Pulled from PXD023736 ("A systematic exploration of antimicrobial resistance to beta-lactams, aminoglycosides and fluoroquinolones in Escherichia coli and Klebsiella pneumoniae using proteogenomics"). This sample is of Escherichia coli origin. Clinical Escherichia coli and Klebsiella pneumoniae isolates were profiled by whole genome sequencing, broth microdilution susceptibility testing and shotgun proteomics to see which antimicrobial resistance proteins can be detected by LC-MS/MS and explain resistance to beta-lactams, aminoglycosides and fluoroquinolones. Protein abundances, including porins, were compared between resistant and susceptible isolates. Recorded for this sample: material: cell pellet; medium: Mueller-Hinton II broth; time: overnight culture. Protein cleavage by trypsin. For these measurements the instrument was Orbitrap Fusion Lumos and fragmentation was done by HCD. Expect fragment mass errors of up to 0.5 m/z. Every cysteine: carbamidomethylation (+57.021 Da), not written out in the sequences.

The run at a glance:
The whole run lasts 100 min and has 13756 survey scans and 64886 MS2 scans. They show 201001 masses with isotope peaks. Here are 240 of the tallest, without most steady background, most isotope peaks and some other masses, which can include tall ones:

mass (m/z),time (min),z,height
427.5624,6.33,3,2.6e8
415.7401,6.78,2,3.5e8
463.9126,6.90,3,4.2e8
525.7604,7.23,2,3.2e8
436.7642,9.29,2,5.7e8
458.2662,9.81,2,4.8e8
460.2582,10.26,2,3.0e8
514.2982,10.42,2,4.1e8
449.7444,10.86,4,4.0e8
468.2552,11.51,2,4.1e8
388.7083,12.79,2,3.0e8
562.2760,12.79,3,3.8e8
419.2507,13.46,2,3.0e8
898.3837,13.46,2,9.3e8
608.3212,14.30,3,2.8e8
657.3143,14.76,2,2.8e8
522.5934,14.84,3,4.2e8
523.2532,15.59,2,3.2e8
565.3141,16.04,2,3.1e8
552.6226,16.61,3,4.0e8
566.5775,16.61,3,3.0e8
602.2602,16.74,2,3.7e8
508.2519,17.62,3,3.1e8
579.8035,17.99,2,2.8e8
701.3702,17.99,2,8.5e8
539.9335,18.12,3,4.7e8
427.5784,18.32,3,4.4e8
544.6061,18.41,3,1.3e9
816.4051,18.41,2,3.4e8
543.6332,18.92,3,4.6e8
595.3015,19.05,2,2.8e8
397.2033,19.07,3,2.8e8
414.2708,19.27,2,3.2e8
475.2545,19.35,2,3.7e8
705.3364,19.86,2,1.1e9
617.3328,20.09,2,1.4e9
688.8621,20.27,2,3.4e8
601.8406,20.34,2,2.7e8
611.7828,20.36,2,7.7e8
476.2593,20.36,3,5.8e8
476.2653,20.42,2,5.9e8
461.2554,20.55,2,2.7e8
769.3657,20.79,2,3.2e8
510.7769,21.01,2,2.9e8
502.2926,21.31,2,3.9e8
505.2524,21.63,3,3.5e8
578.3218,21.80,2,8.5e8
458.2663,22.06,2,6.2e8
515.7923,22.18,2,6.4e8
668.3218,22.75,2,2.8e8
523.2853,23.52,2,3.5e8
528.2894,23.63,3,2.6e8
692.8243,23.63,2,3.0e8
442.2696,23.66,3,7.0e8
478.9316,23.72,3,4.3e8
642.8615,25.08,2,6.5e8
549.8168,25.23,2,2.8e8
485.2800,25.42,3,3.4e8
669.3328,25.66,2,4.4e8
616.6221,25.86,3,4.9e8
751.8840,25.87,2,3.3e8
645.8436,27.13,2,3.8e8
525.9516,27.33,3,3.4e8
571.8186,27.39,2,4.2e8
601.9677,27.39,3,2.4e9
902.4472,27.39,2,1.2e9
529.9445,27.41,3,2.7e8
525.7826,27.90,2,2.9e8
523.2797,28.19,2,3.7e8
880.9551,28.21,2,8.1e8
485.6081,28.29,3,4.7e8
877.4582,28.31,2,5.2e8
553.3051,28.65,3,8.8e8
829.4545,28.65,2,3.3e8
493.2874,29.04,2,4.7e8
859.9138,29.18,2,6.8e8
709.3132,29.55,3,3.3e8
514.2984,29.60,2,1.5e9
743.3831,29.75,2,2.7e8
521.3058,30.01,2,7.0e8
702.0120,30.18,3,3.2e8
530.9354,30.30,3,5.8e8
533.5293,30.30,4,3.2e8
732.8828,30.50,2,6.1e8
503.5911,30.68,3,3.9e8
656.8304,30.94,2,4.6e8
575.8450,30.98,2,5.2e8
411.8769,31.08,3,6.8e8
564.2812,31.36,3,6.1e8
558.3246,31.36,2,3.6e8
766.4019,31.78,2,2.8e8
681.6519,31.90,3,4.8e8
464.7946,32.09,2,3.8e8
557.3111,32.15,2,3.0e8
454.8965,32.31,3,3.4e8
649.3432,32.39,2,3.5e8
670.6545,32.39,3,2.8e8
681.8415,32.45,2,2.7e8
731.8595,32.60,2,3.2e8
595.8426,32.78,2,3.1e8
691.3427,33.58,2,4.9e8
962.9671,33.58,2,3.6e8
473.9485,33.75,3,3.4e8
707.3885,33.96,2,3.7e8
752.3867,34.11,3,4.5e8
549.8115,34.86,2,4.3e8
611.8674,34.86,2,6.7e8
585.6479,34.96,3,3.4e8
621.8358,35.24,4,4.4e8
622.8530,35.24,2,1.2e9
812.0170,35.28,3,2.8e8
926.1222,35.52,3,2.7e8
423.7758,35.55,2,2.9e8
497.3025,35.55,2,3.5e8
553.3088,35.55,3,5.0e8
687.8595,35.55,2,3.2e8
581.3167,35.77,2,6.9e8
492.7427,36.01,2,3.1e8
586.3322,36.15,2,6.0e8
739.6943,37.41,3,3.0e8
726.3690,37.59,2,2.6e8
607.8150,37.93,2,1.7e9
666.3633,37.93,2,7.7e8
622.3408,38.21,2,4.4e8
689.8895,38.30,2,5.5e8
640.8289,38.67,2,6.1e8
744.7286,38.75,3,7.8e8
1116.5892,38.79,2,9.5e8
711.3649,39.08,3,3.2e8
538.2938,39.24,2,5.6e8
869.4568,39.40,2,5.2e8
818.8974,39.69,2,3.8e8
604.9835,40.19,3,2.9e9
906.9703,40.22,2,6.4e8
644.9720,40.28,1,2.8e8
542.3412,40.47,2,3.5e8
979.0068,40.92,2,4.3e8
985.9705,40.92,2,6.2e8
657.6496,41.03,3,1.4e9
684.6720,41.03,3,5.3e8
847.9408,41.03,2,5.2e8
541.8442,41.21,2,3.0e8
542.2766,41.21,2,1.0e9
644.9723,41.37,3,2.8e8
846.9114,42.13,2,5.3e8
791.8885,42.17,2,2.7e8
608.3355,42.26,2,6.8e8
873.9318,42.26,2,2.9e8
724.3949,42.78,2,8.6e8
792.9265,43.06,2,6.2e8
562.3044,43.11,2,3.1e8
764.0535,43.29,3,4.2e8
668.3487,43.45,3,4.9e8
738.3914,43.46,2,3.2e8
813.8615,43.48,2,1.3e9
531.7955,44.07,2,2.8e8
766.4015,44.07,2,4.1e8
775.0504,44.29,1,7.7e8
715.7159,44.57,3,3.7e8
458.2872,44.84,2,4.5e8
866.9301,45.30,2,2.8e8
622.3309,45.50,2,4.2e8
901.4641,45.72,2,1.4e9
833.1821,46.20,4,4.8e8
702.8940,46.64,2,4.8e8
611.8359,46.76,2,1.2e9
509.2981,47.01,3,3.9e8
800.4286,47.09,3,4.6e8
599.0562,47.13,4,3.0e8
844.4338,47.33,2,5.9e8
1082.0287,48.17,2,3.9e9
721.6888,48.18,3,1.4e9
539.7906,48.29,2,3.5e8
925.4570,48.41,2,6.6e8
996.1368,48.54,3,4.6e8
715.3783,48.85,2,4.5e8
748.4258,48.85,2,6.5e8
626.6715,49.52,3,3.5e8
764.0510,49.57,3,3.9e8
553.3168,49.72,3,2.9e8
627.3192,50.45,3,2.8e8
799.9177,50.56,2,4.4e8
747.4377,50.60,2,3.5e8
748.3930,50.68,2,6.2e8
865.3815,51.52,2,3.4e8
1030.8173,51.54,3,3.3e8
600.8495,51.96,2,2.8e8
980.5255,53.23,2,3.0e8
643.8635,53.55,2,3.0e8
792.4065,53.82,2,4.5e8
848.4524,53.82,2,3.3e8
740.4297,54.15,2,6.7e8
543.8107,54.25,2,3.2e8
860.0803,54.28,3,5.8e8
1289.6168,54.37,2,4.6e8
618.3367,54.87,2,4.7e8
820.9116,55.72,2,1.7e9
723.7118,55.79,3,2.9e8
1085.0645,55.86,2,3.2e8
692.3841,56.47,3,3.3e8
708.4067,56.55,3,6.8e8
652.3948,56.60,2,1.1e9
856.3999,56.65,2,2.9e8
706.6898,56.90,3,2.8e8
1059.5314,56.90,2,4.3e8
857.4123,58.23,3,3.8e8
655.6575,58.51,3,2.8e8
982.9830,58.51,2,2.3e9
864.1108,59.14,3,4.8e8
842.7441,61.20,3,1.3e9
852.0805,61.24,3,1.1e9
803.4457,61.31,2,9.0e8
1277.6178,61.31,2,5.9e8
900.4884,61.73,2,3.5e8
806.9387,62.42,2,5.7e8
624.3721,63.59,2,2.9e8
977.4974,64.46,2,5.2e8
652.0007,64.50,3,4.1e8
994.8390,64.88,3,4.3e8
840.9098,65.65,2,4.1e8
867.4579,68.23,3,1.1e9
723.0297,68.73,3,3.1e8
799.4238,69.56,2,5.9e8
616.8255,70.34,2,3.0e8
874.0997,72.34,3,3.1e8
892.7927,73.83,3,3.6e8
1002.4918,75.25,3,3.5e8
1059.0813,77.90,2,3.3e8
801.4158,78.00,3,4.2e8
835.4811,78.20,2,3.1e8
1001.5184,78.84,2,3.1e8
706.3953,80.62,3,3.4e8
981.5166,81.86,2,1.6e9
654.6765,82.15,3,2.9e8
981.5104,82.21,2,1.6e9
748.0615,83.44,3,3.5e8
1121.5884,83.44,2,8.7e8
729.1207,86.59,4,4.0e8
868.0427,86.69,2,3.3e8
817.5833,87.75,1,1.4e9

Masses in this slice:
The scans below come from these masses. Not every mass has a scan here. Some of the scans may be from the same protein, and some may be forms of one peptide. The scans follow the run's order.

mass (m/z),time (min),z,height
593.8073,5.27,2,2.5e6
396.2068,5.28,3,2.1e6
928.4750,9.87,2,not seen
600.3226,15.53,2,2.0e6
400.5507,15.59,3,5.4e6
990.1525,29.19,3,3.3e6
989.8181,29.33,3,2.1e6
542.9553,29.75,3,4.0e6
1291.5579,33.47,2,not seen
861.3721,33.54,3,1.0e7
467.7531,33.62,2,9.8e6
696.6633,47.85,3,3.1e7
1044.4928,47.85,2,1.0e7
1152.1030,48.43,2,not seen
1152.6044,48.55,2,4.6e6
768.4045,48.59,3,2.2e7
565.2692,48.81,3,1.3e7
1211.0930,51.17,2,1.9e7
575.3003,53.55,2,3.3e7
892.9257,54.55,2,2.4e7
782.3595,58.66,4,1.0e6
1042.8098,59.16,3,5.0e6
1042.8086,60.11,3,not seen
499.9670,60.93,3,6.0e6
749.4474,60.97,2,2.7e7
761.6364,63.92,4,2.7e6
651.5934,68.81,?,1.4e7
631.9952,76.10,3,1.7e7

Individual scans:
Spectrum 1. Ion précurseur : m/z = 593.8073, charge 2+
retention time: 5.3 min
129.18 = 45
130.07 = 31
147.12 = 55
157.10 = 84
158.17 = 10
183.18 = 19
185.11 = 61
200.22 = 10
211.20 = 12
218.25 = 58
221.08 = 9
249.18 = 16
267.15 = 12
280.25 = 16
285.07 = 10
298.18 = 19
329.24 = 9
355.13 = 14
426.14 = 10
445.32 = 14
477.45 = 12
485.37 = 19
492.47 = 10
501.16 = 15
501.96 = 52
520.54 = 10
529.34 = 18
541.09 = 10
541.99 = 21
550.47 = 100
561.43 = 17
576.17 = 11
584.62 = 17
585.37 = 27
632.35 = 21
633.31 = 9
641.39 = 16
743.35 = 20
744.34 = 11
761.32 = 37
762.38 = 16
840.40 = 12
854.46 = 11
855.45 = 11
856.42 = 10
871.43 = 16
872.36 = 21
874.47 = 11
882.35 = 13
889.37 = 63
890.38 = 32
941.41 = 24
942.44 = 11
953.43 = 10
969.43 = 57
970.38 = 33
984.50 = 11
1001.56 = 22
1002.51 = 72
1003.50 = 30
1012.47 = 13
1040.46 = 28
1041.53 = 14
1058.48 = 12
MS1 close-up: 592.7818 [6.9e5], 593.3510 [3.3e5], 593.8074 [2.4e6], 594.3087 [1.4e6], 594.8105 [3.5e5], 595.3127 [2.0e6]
Likeliest peptide: SPLQEREEAK
Match probability: 99%
Fragment assignments:
m/z 129.18: y1-H2O
m/z 147.12: y1
m/z 157.10: a2
m/z 185.11: b2
m/z 200.22: y2-H2O
m/z 218.25: y2
m/z 280.25: b3-H2O
m/z 298.18: b3
m/z 426.14: b4
m/z 445.32: y7++
m/z 501.96: y8++
m/z 550.47: y9++
m/z 632.35: y5
m/z 633.31: y5 M+1
m/z 743.35: y6-H2O
m/z 761.32: y6
m/z 762.38: y6 M+1
m/z 840.40: b7
m/z 871.43: y7-H2O
m/z 872.36: y7-NH3
m/z 889.37: y7
m/z 890.38: y7 M+1
m/z 969.43: b8
m/z 970.38: b8 M+1
m/z 984.50: y8-H2O
m/z 1002.51: y8
m/z 1003.50: y8 M+1
m/z 1012.47: a9
m/z 1040.46: b9
m/z 1041.53: b9 M+1

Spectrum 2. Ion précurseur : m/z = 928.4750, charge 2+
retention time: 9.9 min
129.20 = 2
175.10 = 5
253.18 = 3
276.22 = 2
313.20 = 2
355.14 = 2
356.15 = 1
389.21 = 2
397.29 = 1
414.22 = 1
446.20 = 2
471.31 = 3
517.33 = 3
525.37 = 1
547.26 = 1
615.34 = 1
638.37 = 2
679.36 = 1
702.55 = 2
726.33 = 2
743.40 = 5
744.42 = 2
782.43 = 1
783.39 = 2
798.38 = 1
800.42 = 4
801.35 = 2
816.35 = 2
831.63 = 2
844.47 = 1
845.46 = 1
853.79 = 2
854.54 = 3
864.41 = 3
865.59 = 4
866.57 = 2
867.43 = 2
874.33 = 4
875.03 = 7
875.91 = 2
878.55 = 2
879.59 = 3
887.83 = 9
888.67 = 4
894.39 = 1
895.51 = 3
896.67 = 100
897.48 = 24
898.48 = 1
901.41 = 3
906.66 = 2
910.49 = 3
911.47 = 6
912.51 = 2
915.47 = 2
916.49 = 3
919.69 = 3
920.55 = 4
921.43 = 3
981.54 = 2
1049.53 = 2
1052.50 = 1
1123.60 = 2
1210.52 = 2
Likeliest peptide: IRTQM(+15.99)SAAHTPEQITR
Match probability: 90%
Fragment assignments:
m/z 175.10: y1
m/z 253.18: b2-NH3
m/z 471.31: a4
m/z 517.33: y4
m/z 743.40: y6
m/z 744.42: y6 M+1
m/z 919.69: prec-H2O++

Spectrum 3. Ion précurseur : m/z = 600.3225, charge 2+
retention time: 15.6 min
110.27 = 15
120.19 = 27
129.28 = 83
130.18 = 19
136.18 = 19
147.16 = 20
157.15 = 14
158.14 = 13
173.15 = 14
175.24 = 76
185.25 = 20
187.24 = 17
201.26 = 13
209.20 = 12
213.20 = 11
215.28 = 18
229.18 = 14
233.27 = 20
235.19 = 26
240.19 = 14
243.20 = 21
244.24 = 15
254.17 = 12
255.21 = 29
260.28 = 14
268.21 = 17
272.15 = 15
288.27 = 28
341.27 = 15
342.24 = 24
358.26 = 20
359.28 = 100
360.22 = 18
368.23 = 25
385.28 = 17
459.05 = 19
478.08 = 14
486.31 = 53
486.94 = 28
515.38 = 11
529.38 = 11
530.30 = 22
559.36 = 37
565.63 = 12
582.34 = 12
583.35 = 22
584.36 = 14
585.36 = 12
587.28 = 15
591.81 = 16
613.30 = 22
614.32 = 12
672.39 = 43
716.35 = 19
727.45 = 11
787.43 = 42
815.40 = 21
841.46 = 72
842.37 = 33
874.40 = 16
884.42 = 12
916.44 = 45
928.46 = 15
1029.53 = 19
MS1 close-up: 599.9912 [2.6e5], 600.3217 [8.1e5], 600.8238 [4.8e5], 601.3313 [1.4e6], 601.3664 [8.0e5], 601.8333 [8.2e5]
Likeliest peptide: IDRVEIDSPR
Match probability: 99%
Fragment assignments:
m/z 157.15: y1-H2O
m/z 175.24: y1
m/z 229.18: b2
m/z 254.17: y2-H2O
m/z 272.15: y2
m/z 342.24: y3-NH3
m/z 359.28: y3
m/z 360.22: y3 M+1
m/z 368.23: b3-NH3
m/z 385.28: b3
m/z 486.31: y8++
m/z 587.28: y5
m/z 613.30: b5
m/z 716.35: y6
m/z 815.40: y7
m/z 841.46: b7
m/z 842.37: b7 M+1
m/z 928.46: b8

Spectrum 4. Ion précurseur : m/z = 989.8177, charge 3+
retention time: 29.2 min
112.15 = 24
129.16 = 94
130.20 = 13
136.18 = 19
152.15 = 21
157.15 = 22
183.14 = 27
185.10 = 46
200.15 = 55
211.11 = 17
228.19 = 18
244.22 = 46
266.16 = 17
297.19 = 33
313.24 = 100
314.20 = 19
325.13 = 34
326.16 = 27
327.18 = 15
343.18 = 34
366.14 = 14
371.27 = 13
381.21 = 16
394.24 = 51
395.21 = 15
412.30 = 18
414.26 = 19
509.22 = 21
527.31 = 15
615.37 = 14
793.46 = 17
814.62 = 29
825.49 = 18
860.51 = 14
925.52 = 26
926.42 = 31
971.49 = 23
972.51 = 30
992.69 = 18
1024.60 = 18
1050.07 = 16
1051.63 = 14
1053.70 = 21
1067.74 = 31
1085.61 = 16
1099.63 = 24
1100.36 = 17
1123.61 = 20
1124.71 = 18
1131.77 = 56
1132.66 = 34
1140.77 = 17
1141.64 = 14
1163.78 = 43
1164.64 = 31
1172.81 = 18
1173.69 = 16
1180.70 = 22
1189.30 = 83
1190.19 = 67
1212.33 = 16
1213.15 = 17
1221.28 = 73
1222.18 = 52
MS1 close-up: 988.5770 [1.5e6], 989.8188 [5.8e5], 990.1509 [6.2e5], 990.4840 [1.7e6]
Likeliest peptide: LAQVDPPAQPTM(+15.99)ETQDRVETENTGVKP
Match probability: 90%
Fragment assignments:
m/z 157.15: a2 or b3++
m/z 185.10: b2
m/z 244.22: y2
m/z 313.24: b3
m/z 325.13: y3-H2O
m/z 343.18: y3
m/z 394.24: b4-H2O
m/z 395.21: b4-H2O M+1
m/z 412.30: b4
m/z 509.22: b5-H2O or b10++
m/z 527.31: b5
m/z 615.37: y6
m/z 814.62: y22+++
m/z 925.52: y16++
m/z 1024.60: y18++
m/z 1172.81: y21++
m/z 1221.28: y22++

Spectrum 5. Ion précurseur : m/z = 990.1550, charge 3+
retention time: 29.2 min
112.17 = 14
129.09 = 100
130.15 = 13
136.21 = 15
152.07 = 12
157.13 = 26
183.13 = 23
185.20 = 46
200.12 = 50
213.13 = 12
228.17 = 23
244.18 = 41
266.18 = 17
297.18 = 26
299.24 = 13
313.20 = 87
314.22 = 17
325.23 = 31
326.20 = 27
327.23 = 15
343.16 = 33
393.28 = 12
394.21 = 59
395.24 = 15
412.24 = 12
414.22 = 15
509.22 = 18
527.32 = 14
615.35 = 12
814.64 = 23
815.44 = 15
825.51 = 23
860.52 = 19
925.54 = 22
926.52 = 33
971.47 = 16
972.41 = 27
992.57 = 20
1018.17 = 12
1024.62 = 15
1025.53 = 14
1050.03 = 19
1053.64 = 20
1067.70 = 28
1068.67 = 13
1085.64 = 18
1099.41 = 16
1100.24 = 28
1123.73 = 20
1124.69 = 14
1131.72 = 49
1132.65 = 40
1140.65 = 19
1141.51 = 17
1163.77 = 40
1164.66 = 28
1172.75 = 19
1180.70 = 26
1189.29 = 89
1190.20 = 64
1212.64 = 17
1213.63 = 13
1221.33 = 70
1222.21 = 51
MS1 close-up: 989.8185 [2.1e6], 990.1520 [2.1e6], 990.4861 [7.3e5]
Likeliest peptide: LAQVDPPAQPTM(+15.99)ETQDRVETENTGVKP selected as M+1
Match probability: 90%
Fragment assignments:
m/z 157.13: a2 or b3++
m/z 185.20: b2
m/z 244.18: y2
m/z 313.20: b3
m/z 325.23: y3-H2O
m/z 343.16: y3
m/z 394.21: b4-H2O
m/z 395.24: b4-H2O M+1
m/z 412.24: b4
m/z 509.22: b5-H2O or b10++
m/z 527.32: b5
m/z 615.35: y6
m/z 814.64: y22+++
m/z 925.54: y16++
m/z 1024.62: y18++
m/z 1172.75: y21++
m/z 1221.33: y22++

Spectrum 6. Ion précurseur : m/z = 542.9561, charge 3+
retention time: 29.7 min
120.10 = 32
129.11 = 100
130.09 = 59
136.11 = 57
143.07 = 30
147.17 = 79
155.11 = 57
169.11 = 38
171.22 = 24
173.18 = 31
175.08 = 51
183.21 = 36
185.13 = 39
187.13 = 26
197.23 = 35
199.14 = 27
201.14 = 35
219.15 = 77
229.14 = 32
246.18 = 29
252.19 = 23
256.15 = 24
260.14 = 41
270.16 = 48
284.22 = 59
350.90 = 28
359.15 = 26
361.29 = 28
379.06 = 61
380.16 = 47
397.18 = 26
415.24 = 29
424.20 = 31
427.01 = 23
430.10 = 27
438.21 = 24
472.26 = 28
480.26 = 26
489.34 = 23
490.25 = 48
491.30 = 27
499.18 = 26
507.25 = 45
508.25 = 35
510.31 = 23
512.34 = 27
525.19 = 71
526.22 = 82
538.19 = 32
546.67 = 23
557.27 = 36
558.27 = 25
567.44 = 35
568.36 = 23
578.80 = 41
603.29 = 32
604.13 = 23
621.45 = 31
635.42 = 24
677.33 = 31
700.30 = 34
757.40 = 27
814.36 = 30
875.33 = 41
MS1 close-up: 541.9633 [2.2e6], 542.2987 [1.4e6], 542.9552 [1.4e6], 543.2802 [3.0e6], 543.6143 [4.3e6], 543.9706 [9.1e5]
Likeliest peptide: LDKPVM(+15.99)LGGPLAEDR
Match probability: 99%
Fragment assignments:
m/z 175.08: y1
m/z 201.14: a2
m/z 229.14: b2
m/z 350.90: b6++ or y6++
m/z 379.06: y7++
m/z 472.26: y4-H2O
m/z 490.25: y4
m/z 538.19: y10++
m/z 603.29: y5
m/z 700.30: y6 or b6
m/z 757.40: y7 or y14++
m/z 814.36: y8

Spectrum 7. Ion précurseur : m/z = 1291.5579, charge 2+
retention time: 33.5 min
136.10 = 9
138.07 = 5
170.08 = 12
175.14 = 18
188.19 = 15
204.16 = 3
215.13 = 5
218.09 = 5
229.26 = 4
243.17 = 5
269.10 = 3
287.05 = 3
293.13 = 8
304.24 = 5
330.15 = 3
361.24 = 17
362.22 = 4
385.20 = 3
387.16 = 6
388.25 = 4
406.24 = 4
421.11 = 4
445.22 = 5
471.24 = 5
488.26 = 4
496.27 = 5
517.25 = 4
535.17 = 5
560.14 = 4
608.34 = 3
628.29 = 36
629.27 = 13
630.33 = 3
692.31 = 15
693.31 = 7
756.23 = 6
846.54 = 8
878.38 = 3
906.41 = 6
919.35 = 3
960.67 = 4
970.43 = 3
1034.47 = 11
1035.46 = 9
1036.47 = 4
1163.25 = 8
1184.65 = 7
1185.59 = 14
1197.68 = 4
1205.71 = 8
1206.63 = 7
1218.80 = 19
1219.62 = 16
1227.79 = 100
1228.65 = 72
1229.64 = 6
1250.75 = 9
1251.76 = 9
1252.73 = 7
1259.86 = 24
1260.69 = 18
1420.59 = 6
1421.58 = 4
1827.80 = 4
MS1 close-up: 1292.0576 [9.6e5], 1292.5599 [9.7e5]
Likeliest peptide: ELYEVERDGNTIEYDGM(+15.99)TM(+15.99)ER
Match probability: 99%
Fragment assignments:
m/z 136.10: imm(Y)
m/z 175.14: y1
m/z 215.13: a2
m/z 243.17: b2
m/z 287.05: y2-NH3
m/z 304.24: y2
m/z 406.24: b3
m/z 517.25: b4-H2O
m/z 756.23: y6
m/z 919.35: b7
m/z 1034.47: b8 or y8
m/z 1163.25: y9
m/z 1205.71: b10
m/z 1206.63: b10 M+1

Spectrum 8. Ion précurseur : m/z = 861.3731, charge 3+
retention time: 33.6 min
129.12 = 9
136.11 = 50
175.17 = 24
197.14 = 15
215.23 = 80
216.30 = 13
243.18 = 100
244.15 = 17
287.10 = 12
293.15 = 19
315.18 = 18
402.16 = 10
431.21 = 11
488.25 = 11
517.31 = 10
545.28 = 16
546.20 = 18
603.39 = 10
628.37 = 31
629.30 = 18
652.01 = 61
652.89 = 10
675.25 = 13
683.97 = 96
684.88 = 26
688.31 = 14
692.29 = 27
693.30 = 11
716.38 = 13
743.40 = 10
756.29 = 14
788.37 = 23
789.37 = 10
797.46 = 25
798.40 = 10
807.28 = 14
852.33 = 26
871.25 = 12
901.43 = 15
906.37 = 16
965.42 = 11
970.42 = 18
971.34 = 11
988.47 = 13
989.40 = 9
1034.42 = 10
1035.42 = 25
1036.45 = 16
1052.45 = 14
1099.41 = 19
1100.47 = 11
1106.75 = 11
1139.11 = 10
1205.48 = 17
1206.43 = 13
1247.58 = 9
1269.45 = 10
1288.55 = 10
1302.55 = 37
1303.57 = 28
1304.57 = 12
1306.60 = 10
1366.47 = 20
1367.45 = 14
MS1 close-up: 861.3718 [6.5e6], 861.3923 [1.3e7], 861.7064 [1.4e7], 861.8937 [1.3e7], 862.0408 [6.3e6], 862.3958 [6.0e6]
The same neutral mass as scan 7, at another charge and at about the same time. The peaks in common include that scan's b2, b10, y1 and y6.
Likeliest peptide: ELYEVERDGNTIEYDGM(+15.99)TM(+15.99)ER
Match probability: 90%
Fragment assignments:
m/z 136.11: imm(Y)
m/z 175.17: y1
m/z 215.23: a2
m/z 243.18: b2
m/z 287.10: y2-NH3
m/z 517.31: b4-H2O
m/z 546.20: b9++
m/z 603.39: b10++
m/z 756.29: y6
m/z 871.25: y7
m/z 901.43: b7-H2O or y15-H2O++
m/z 1034.42: y8 or b8
m/z 1205.48: b10
m/z 1206.43: b10 M+1
m/z 1306.60: b11

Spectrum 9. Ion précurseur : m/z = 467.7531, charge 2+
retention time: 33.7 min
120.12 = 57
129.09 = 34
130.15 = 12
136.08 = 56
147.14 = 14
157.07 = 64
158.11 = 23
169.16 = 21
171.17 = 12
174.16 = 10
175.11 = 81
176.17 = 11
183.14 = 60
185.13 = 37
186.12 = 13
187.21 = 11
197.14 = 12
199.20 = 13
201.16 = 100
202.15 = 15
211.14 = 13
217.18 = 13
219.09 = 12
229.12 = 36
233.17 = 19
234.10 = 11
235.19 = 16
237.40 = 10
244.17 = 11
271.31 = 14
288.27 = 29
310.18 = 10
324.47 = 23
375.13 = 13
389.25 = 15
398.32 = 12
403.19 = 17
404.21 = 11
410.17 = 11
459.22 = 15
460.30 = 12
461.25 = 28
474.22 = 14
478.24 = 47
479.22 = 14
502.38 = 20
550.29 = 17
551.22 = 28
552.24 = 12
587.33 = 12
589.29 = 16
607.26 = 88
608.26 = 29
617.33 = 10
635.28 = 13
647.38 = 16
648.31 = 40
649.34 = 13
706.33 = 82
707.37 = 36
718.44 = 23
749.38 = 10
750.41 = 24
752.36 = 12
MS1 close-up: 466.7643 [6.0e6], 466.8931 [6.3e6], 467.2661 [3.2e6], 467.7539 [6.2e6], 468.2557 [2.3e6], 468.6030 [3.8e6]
Likeliest peptide: EVVEW(+3.99)LR
Match probability: 90%
Fragment assignments:
m/z 157.07: y1-H2O
m/z 175.11: y1
m/z 201.16: a2
m/z 211.14: b2-H2O
m/z 229.12: b2
m/z 288.27: y2
m/z 310.18: b3-H2O
m/z 403.19: y6++
m/z 461.25: y3-NH3
m/z 478.24: y3
m/z 479.22: y3 M+1
m/z 589.29: y4-H2O
m/z 607.26: y4
m/z 608.26: y4 M+1
m/z 647.38: b5
m/z 706.33: y5
m/z 707.37: y5 M+1

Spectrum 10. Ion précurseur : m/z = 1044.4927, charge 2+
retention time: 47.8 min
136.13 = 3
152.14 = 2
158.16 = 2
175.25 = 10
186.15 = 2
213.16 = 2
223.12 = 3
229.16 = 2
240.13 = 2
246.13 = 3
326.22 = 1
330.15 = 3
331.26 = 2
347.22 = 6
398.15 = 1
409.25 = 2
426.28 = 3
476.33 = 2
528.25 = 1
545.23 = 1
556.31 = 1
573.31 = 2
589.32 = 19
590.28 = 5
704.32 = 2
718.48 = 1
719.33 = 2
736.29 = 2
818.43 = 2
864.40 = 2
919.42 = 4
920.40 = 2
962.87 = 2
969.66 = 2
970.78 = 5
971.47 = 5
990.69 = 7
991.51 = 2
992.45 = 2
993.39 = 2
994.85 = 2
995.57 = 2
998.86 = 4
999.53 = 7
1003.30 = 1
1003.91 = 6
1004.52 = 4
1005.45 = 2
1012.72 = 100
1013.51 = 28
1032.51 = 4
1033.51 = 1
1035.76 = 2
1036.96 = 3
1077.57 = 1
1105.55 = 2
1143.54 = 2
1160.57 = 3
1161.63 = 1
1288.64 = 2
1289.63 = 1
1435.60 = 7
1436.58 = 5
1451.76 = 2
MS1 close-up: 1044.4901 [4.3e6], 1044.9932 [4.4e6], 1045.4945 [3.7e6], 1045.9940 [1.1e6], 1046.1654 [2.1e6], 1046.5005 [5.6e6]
Likeliest peptide: M(+15.99)RGEFYQQLTNDLETAR
Match probability: 99%
Fragment assignments:
m/z 136.13: imm(Y)
m/z 175.25: y1
m/z 246.13: y2
m/z 330.15: y3-NH3
m/z 347.22: y3
m/z 589.32: y5
m/z 590.28: y5 M+1
m/z 704.32: y6
m/z 818.43: y7
m/z 864.40: y14++
m/z 919.42: y8
m/z 920.40: y8 M+1
m/z 1032.51: y9
m/z 1033.51: y9 M+1
m/z 1160.57: y10
m/z 1161.63: y10 M+1
m/z 1288.64: y11
m/z 1289.63: y11 M+1

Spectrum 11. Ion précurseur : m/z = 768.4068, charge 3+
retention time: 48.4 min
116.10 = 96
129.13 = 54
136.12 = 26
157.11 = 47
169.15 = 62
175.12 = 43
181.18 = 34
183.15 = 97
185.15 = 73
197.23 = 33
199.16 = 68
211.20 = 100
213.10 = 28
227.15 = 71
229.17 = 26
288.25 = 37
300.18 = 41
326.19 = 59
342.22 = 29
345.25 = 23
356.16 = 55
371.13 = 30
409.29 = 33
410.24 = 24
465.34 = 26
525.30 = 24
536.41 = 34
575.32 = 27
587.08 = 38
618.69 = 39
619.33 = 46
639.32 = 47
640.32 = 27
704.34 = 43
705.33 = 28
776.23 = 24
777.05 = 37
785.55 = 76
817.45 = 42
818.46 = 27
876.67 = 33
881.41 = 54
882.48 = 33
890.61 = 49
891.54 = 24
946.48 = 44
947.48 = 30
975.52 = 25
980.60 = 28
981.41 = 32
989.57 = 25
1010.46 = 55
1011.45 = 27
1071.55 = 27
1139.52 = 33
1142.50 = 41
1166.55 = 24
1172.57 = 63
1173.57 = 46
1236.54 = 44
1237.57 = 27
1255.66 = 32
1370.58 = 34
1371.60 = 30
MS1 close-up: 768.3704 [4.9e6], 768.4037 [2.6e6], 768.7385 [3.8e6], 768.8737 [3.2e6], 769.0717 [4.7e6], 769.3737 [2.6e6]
Likeliest peptide: VDRPTAECAAALDKAPLPTPLP
Match probability: 99%
Fragment assignments:
m/z 116.10: y1
m/z 211.20: y2-H2O
m/z 229.17: y2
m/z 326.19: y3
m/z 371.13: b3
m/z 465.34: b8++
m/z 525.30: y10++
m/z 536.41: b10++
m/z 776.23: b15-H2O++
m/z 785.55: b15++
m/z 890.61: b17++
m/z 980.60: b19-H2O++
m/z 989.57: b19++
m/z 1071.55: b10
m/z 1142.50: b11
m/z 1255.66: b12
m/z 1370.58: b13
m/z 1371.60: b13 M+1

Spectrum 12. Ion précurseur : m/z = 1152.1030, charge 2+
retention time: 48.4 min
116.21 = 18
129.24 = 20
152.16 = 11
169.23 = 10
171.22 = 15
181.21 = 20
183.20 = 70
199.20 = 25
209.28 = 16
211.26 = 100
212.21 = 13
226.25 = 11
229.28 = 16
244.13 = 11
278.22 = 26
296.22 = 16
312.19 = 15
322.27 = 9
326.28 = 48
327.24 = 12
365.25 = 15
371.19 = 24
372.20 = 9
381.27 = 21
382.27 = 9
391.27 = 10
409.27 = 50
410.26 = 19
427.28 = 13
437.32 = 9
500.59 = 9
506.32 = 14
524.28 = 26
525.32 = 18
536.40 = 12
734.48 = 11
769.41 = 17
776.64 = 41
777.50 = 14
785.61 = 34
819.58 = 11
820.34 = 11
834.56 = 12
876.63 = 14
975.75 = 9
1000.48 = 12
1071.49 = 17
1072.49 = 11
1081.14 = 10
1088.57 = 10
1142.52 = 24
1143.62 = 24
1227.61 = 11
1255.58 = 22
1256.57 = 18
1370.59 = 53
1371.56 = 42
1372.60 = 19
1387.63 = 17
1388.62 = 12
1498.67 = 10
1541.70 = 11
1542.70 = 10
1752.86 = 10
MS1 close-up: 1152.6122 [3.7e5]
The same neutral mass as scan 11, in a different charge state and at about the same time. Shared peaks include scan 11's b10, b11, b12, b13, b15++, y1, y2 and y3.
Likeliest peptide: VDRPTAECAAALDKAPLPTPLP
Match probability: 99%
Fragment assignments:
m/z 116.21: y1
m/z 211.26: y2-H2O
m/z 229.28: y2
m/z 326.28: y3
m/z 371.19: b3
m/z 409.27: y4-H2O
m/z 410.26: y4-H2O M+1
m/z 427.28: y4
m/z 506.32: y5-H2O
m/z 524.28: y5
m/z 734.48: y7
m/z 769.41: b7
m/z 785.61: b15++
m/z 1000.48: b9
m/z 1071.49: b10
m/z 1072.49: b10 M+1
m/z 1142.52: b11
m/z 1227.61: a12
m/z 1255.58: b12
m/z 1256.57: b12 M+1
m/z 1370.59: b13
m/z 1371.56: b13 M+1
m/z 1498.67: b14

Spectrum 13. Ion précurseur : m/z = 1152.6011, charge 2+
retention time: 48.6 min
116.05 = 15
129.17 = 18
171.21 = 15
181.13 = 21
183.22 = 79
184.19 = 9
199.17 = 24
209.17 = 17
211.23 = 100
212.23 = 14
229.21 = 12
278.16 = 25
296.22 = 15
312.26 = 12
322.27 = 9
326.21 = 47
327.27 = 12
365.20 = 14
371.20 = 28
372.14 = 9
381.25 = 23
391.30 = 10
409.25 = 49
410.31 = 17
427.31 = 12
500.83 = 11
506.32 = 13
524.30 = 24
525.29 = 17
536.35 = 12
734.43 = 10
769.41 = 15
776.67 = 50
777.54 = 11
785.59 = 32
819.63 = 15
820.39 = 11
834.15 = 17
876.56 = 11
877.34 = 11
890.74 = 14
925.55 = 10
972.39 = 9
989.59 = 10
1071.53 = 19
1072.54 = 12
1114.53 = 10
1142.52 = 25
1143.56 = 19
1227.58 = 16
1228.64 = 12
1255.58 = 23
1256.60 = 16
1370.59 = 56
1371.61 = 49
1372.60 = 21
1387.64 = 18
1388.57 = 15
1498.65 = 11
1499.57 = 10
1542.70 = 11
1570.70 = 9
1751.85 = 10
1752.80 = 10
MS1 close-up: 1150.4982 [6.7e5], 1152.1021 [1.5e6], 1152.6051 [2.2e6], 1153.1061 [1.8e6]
Likeliest peptide: VDRPTAECAAALDKAPLPTPLP selected as M+1
Match probability: 80%
Fragment assignments:
m/z 116.05: y1
m/z 211.23: y2-H2O
m/z 229.21: y2
m/z 326.21: y3
m/z 371.20: b3
m/z 372.14: b3 M+1
m/z 409.25: y4-H2O
m/z 410.31: y4-H2O M+1
m/z 427.31: y4
m/z 506.32: y5-H2O
m/z 524.30: y5
m/z 734.43: y7
m/z 769.41: b7
m/z 785.59: b15++
m/z 834.15: b16++
m/z 972.39: a9
m/z 989.59: b19++
m/z 1071.53: b10
m/z 1072.54: b10 M+1
m/z 1114.53: a11
m/z 1142.52: b11
m/z 1143.56: b11 M+1
m/z 1227.58: a12
m/z 1255.58: b12
m/z 1256.60: b12 M+1
m/z 1370.59: b13
m/z 1371.61: b13 M+1
m/z 1498.65: b14
m/z 1499.57: b14 M+1

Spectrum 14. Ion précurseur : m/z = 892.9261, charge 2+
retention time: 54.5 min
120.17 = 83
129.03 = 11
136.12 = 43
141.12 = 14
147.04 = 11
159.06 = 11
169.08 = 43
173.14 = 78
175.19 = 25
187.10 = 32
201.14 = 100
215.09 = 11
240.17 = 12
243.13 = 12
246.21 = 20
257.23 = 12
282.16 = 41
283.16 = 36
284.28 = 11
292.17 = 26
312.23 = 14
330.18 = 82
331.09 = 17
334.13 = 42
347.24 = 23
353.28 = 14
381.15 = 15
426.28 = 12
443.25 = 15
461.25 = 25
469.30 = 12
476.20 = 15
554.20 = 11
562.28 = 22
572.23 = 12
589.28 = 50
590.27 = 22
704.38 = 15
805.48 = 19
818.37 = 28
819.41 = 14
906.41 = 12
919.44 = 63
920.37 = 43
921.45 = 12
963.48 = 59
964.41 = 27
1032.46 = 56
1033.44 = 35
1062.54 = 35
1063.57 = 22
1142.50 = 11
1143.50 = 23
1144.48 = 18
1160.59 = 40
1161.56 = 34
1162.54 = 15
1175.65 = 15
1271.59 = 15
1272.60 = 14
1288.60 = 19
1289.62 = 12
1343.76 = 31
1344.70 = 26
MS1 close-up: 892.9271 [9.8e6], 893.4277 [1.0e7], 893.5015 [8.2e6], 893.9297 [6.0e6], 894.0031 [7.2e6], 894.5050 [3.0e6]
Against scan 10, the neutral mass is about 303.13 Da lighter. Recurring here: that scan's y3, y5, y6, y7, y8, y9, y10 and y11.
Likeliest peptide: GEFYQQLTNDLETAR
Match probability: 99%
Fragment assignments:
m/z 120.17: imm(F)
m/z 136.12: imm(Y)
m/z 159.06: a2
m/z 169.08: b2-H2O
m/z 175.19: y1
m/z 187.10: b2
m/z 246.21: y2
m/z 330.18: y3-NH3
m/z 334.13: b3
m/z 347.24: y3
m/z 469.30: a4
m/z 476.20: y4
m/z 589.28: y5
m/z 590.27: y5 M+1
m/z 704.38: y6
m/z 818.37: y7
m/z 819.41: y7 M+1
m/z 919.44: y8
m/z 920.37: y8 M+1
m/z 1032.46: y9
m/z 1033.44: y9 M+1
m/z 1160.59: y10
m/z 1161.56: y10 M+1
m/z 1271.59: y11-NH3
m/z 1272.60: y11-NH3 M+1
m/z 1288.60: y11
m/z 1289.62: y11 M+1

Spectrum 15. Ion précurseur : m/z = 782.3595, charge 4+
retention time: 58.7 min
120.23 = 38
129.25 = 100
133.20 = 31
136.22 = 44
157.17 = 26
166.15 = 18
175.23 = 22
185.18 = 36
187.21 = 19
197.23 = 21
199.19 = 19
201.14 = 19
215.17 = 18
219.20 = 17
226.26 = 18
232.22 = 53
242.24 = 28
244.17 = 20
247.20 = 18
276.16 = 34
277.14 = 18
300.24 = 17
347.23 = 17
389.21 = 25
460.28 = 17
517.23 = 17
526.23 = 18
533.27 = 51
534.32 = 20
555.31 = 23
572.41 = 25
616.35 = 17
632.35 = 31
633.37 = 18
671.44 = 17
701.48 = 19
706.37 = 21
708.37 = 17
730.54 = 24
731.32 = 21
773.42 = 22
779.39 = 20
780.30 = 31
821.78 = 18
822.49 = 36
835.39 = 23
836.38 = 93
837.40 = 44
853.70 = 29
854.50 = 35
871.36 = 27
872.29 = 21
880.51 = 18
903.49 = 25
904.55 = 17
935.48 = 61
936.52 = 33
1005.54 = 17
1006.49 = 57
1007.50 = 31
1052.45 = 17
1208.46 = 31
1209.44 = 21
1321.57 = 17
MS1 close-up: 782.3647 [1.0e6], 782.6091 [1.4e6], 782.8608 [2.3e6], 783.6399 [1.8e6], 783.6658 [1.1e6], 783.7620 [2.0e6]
Likeliest peptide: GVCDLADKYDALVM(+15.99)VDDSHAVGFVGEN(+0.98)GR
Match probability: 99%
Fragment assignments:
m/z 120.23: imm(F)
m/z 129.25: a2
m/z 136.22: imm(Y)
m/z 157.17: b2
m/z 175.23: y1
m/z 215.17: y2-NH3
m/z 232.22: y2
m/z 347.23: y3
m/z 517.23: a5
m/z 533.27: y5
m/z 534.32: y5 M+1
m/z 572.41: y11++
m/z 616.35: b6
m/z 632.35: y6
m/z 779.39: y7
m/z 780.30: y15++
m/z 836.38: y8
m/z 837.40: y8 M+1
m/z 903.49: y17++
m/z 935.48: y9
m/z 936.52: y9 M+1
m/z 1005.54: b9-NH3
m/z 1006.49: y10
m/z 1007.50: y10 M+1
m/z 1208.46: b11
m/z 1209.44: b11 M+1
m/z 1321.57: b12

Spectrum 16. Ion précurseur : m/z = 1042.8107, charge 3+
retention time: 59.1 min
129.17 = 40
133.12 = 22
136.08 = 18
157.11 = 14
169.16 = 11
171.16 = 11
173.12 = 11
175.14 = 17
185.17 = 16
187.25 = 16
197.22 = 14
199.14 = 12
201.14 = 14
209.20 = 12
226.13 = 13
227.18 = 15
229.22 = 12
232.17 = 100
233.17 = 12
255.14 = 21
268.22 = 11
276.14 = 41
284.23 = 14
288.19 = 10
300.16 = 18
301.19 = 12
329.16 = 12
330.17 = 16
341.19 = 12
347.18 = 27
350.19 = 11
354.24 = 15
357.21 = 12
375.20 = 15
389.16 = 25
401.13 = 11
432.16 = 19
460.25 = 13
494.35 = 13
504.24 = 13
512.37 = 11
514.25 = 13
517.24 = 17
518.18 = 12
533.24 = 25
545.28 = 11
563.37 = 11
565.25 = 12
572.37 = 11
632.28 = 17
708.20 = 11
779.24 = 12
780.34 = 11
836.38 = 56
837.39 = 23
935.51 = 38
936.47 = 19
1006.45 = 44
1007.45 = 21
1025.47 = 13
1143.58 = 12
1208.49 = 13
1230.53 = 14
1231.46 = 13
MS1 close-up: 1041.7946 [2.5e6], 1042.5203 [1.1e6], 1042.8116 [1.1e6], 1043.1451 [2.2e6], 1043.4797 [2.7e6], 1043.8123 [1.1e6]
Same neutral mass as scan 15, at another charge and at about the same time. Shared peaks include that scan's y3, y5, y6, y7, y8, y9, y10 and y11++.
Likeliest peptide: GVCDLADKYDALVM(+15.99)VDDSHAVGFVGEN(+0.98)GR
Match probability: 98%
Fragment assignments:
m/z 129.17: a2
m/z 136.08: imm(Y)
m/z 157.11: b2
m/z 175.14: y1
m/z 232.17: y2
m/z 329.16: y3-H2O
m/z 330.17: y3-NH3
m/z 347.18: y3
m/z 432.16: b4
m/z 517.24: a5
m/z 533.24: y5
m/z 545.28: b5
m/z 572.37: y11++
m/z 632.28: y6
m/z 779.24: y7
m/z 836.38: y8
m/z 837.39: y8 M+1
m/z 935.51: y9
m/z 936.47: y9 M+1
m/z 1006.45: y10
m/z 1007.45: y10 M+1
m/z 1143.58: y11
m/z 1208.49: b11
m/z 1230.53: y12
m/z 1231.46: y12 M+1

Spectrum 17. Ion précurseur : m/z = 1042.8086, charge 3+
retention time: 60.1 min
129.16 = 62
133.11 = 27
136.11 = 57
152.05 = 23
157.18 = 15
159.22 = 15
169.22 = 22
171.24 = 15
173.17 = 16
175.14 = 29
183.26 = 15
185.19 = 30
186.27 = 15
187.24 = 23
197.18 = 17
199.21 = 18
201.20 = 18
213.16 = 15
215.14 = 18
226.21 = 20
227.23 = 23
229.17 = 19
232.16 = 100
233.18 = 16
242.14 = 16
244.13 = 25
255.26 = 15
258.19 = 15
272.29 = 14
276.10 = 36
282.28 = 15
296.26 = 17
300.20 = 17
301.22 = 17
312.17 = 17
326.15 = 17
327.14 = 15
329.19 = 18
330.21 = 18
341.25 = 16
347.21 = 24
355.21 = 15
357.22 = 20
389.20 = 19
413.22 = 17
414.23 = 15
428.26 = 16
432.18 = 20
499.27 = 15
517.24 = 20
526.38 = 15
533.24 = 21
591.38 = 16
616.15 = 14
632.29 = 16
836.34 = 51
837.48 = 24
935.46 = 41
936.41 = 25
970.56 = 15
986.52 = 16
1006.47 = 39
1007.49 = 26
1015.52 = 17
The same neutral mass as scan 15, in a different charge state. The peaks in common include scan 15's y1, y2, y3, y5, y6, y8, y9 and y10.
Likeliest peptide: GVCDLADKYDALVM(+15.99)VDDSHAVGFVGEN(+0.98)GR
Match probability: 90%
Fragment assignments:
m/z 129.16: a2
m/z 136.11: imm(Y)
m/z 157.18: b2 or y1-H2O
m/z 175.14: y1
m/z 215.14: y2-NH3
m/z 232.16: y2
m/z 329.19: y3-H2O
m/z 347.21: y3
m/z 432.18: b4
m/z 517.24: a5
m/z 533.24: y5
m/z 632.29: y6
m/z 836.34: y8
m/z 837.48: y8 M+1
m/z 935.46: y9
m/z 936.41: y9 M+1
m/z 1006.47: y10
m/z 1007.49: y10 M+1

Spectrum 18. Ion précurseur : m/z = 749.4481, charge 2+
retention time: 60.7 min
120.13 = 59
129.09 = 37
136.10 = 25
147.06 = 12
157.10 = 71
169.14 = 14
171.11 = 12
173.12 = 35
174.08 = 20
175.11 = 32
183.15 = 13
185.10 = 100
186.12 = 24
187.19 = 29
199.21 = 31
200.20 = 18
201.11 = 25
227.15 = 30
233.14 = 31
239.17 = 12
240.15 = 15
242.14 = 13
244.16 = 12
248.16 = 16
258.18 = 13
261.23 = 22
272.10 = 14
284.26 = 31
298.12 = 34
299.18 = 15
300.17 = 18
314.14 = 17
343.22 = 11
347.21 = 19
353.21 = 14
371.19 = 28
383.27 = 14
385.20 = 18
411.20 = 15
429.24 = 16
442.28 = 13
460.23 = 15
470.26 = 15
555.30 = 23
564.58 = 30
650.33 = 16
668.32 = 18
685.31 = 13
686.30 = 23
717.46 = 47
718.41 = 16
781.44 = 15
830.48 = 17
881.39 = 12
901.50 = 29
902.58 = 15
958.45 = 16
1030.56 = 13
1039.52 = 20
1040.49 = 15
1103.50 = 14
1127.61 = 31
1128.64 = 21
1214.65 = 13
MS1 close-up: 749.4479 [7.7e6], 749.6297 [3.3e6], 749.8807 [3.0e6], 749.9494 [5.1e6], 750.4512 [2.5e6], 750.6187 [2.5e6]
Likeliest peptide: ALVSPEAIGSLIVTK
Match probability: 99%
Fragment assignments:
m/z 129.09: y1-H2O
m/z 147.06: y1
m/z 157.10: a2
m/z 185.10: b2
m/z 248.16: y2
m/z 284.26: b3
m/z 343.22: a4
m/z 347.21: y3
m/z 353.21: b4-H2O
m/z 371.19: b4
m/z 442.28: y4-H2O or y9-H2O++
m/z 460.23: y4
m/z 555.30: y5-H2O or y11-H2O++
m/z 564.58: y11++
m/z 650.33: b7-H2O
m/z 668.32: b7
m/z 717.46: y7
m/z 718.41: y7 M+1
m/z 781.44: b8
m/z 830.48: y8
m/z 901.50: y9
m/z 902.58: y9 M+1
m/z 1030.56: y10
m/z 1127.61: y11
m/z 1128.64: y11 M+1
m/z 1214.65: y12

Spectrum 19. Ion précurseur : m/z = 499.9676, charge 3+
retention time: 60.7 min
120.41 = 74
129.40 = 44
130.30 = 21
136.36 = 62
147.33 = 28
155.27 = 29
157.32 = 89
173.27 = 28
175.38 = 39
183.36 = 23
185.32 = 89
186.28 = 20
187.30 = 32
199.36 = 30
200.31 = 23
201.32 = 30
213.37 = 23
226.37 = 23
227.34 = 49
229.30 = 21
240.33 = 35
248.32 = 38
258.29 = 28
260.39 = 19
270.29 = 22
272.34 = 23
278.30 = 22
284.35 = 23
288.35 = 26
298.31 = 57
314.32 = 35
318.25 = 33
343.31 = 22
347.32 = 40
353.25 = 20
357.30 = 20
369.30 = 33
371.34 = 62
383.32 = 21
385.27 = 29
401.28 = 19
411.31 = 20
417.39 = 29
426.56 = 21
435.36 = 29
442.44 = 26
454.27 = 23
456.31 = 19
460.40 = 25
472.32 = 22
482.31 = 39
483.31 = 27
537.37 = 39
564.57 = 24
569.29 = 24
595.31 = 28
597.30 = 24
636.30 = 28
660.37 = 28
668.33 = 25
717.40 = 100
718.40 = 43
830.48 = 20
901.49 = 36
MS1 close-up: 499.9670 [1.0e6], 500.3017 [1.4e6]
Same neutral mass as scan 18, at another charge and at about the same time. Recurring here: that scan's y1, y2, y3, y4, y7, y8, y9 and y11++.
Likeliest peptide: ALVSPEAIGSLIVTK
Match probability: 99%
Fragment assignments:
m/z 147.33: y1
m/z 157.32: a2
m/z 185.32: b2
m/z 248.32: y2
m/z 284.35: b3
m/z 347.32: y3
m/z 353.25: b4-H2O
m/z 371.34: b4
m/z 442.44: y4-H2O or y9-H2O++
m/z 460.40: y4
m/z 564.57: y11++
m/z 597.30: b6
m/z 660.37: y6
m/z 668.33: b7
m/z 717.40: y7
m/z 718.40: y7 M+1
m/z 830.48: y8
m/z 901.49: y9

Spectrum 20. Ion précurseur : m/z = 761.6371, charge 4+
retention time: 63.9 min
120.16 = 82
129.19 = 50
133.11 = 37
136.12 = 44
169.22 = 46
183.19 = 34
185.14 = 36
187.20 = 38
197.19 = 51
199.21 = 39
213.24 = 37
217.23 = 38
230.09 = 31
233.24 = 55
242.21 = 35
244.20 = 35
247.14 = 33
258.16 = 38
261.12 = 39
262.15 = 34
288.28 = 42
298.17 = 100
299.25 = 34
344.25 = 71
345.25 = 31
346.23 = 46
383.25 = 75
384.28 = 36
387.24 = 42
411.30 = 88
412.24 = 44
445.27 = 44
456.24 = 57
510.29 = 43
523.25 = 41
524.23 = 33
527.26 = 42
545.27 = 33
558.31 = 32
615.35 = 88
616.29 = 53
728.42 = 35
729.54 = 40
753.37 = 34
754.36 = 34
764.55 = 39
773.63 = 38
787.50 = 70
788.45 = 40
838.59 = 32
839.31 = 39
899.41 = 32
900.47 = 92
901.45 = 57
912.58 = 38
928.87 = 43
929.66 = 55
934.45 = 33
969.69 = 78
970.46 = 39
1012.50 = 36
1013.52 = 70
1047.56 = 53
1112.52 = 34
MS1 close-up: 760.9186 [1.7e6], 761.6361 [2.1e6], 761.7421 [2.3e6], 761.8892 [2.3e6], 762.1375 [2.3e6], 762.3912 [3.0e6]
Likeliest peptide: EQM(+15.99)SAAGFTLAGADHAIIPVM(+15.99)LGDAVVAQK
Match probability: 90%
Fragment assignments:
m/z 120.16: imm(F)
m/z 230.09: a2
m/z 346.23: y3
m/z 445.27: y4
m/z 615.35: y6
m/z 787.50: y8
m/z 788.45: y8 M+1
m/z 900.47: y9
m/z 901.45: y9 M+1
m/z 1047.56: y10

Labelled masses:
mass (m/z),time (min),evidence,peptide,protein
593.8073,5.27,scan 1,SPLQEREEAK,parC
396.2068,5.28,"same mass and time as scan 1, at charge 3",SPLQEREEAK,parC
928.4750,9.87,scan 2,IRTQM(+15.99)SAAHTPEQITR,kbl
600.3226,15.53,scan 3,IDRVEIDSPR,parC
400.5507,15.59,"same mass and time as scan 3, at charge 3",IDRVEIDSPR,parC
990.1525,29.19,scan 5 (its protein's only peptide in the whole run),LAQVDPPAQPTM(+15.99)ETQDRVETENTGVKP selected as M+1,clsB (rests on one peptide)
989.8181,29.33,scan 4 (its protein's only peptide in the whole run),LAQVDPPAQPTM(+15.99)ETQDRVETENTGVKP,clsB (rests on one peptide)
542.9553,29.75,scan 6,LDKPVM(+15.99)LGGPLAEDR,yqgE
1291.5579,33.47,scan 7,ELYEVERDGNTIEYDGM(+15.99)TM(+15.99)ER,yedD
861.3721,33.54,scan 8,ELYEVERDGNTIEYDGM(+15.99)TM(+15.99)ER,yedD
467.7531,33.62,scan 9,EVVEW(+3.99)LR,kbl
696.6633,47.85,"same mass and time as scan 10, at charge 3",M(+15.99)RGEFYQQLTNDLETAR,kbl
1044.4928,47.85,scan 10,M(+15.99)RGEFYQQLTNDLETAR,kbl
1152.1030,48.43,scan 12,VDRPTAECAAALDKAPLPTPLP,yedD
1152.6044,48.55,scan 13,VDRPTAECAAALDKAPLPTPLP selected as M+1 (uncertain),"yedD, if the peptide is right"
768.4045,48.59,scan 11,VDRPTAECAAALDKAPLPTPLP,yedD
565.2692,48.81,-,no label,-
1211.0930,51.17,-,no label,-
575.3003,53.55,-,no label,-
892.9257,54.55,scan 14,GEFYQQLTNDLETAR,kbl
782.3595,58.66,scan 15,GVCDLADKYDALVM(+15.99)VDDSHAVGFVGEN(+0.98)GR,kbl
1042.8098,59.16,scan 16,GVCDLADKYDALVM(+15.99)VDDSHAVGFVGEN(+0.98)GR,kbl
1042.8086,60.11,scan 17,GVCDLADKYDALVM(+15.99)VDDSHAVGFVGEN(+0.98)GR,kbl
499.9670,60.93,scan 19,ALVSPEAIGSLIVTK,yedD
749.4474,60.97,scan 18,ALVSPEAIGSLIVTK,yedD
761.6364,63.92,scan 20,EQM(+15.99)SAAGFTLAGADHAIIPVM(+15.99)LGDAVVAQK,kbl
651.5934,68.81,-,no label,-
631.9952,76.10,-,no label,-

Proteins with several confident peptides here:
- Scans 1 and 3: 2 peptides of DNA topoisomerase 4 subunit A (parC, P0AFI3). These scans cover residues 478-487 and 734-743 of its 752 residues.
- Scans 2, 9, 10, 14, 15, 16, 17 and 20: 6 peptides of 2-amino-3-ketobutyrate coenzyme A ligase (kbl, P0AB78). These scans cover residues 1-17, 195-223, 259-265, 311-340 and 367-382 of its 398 residues.
- Scans 7, 8, 11, 12, 18 and 19: 3 peptides of Uncharacterized lipoprotein YedD (yedD, P31063). These scans cover residues 46-60 and 95-137 of its 137 residues. Scan 13 may belong here too.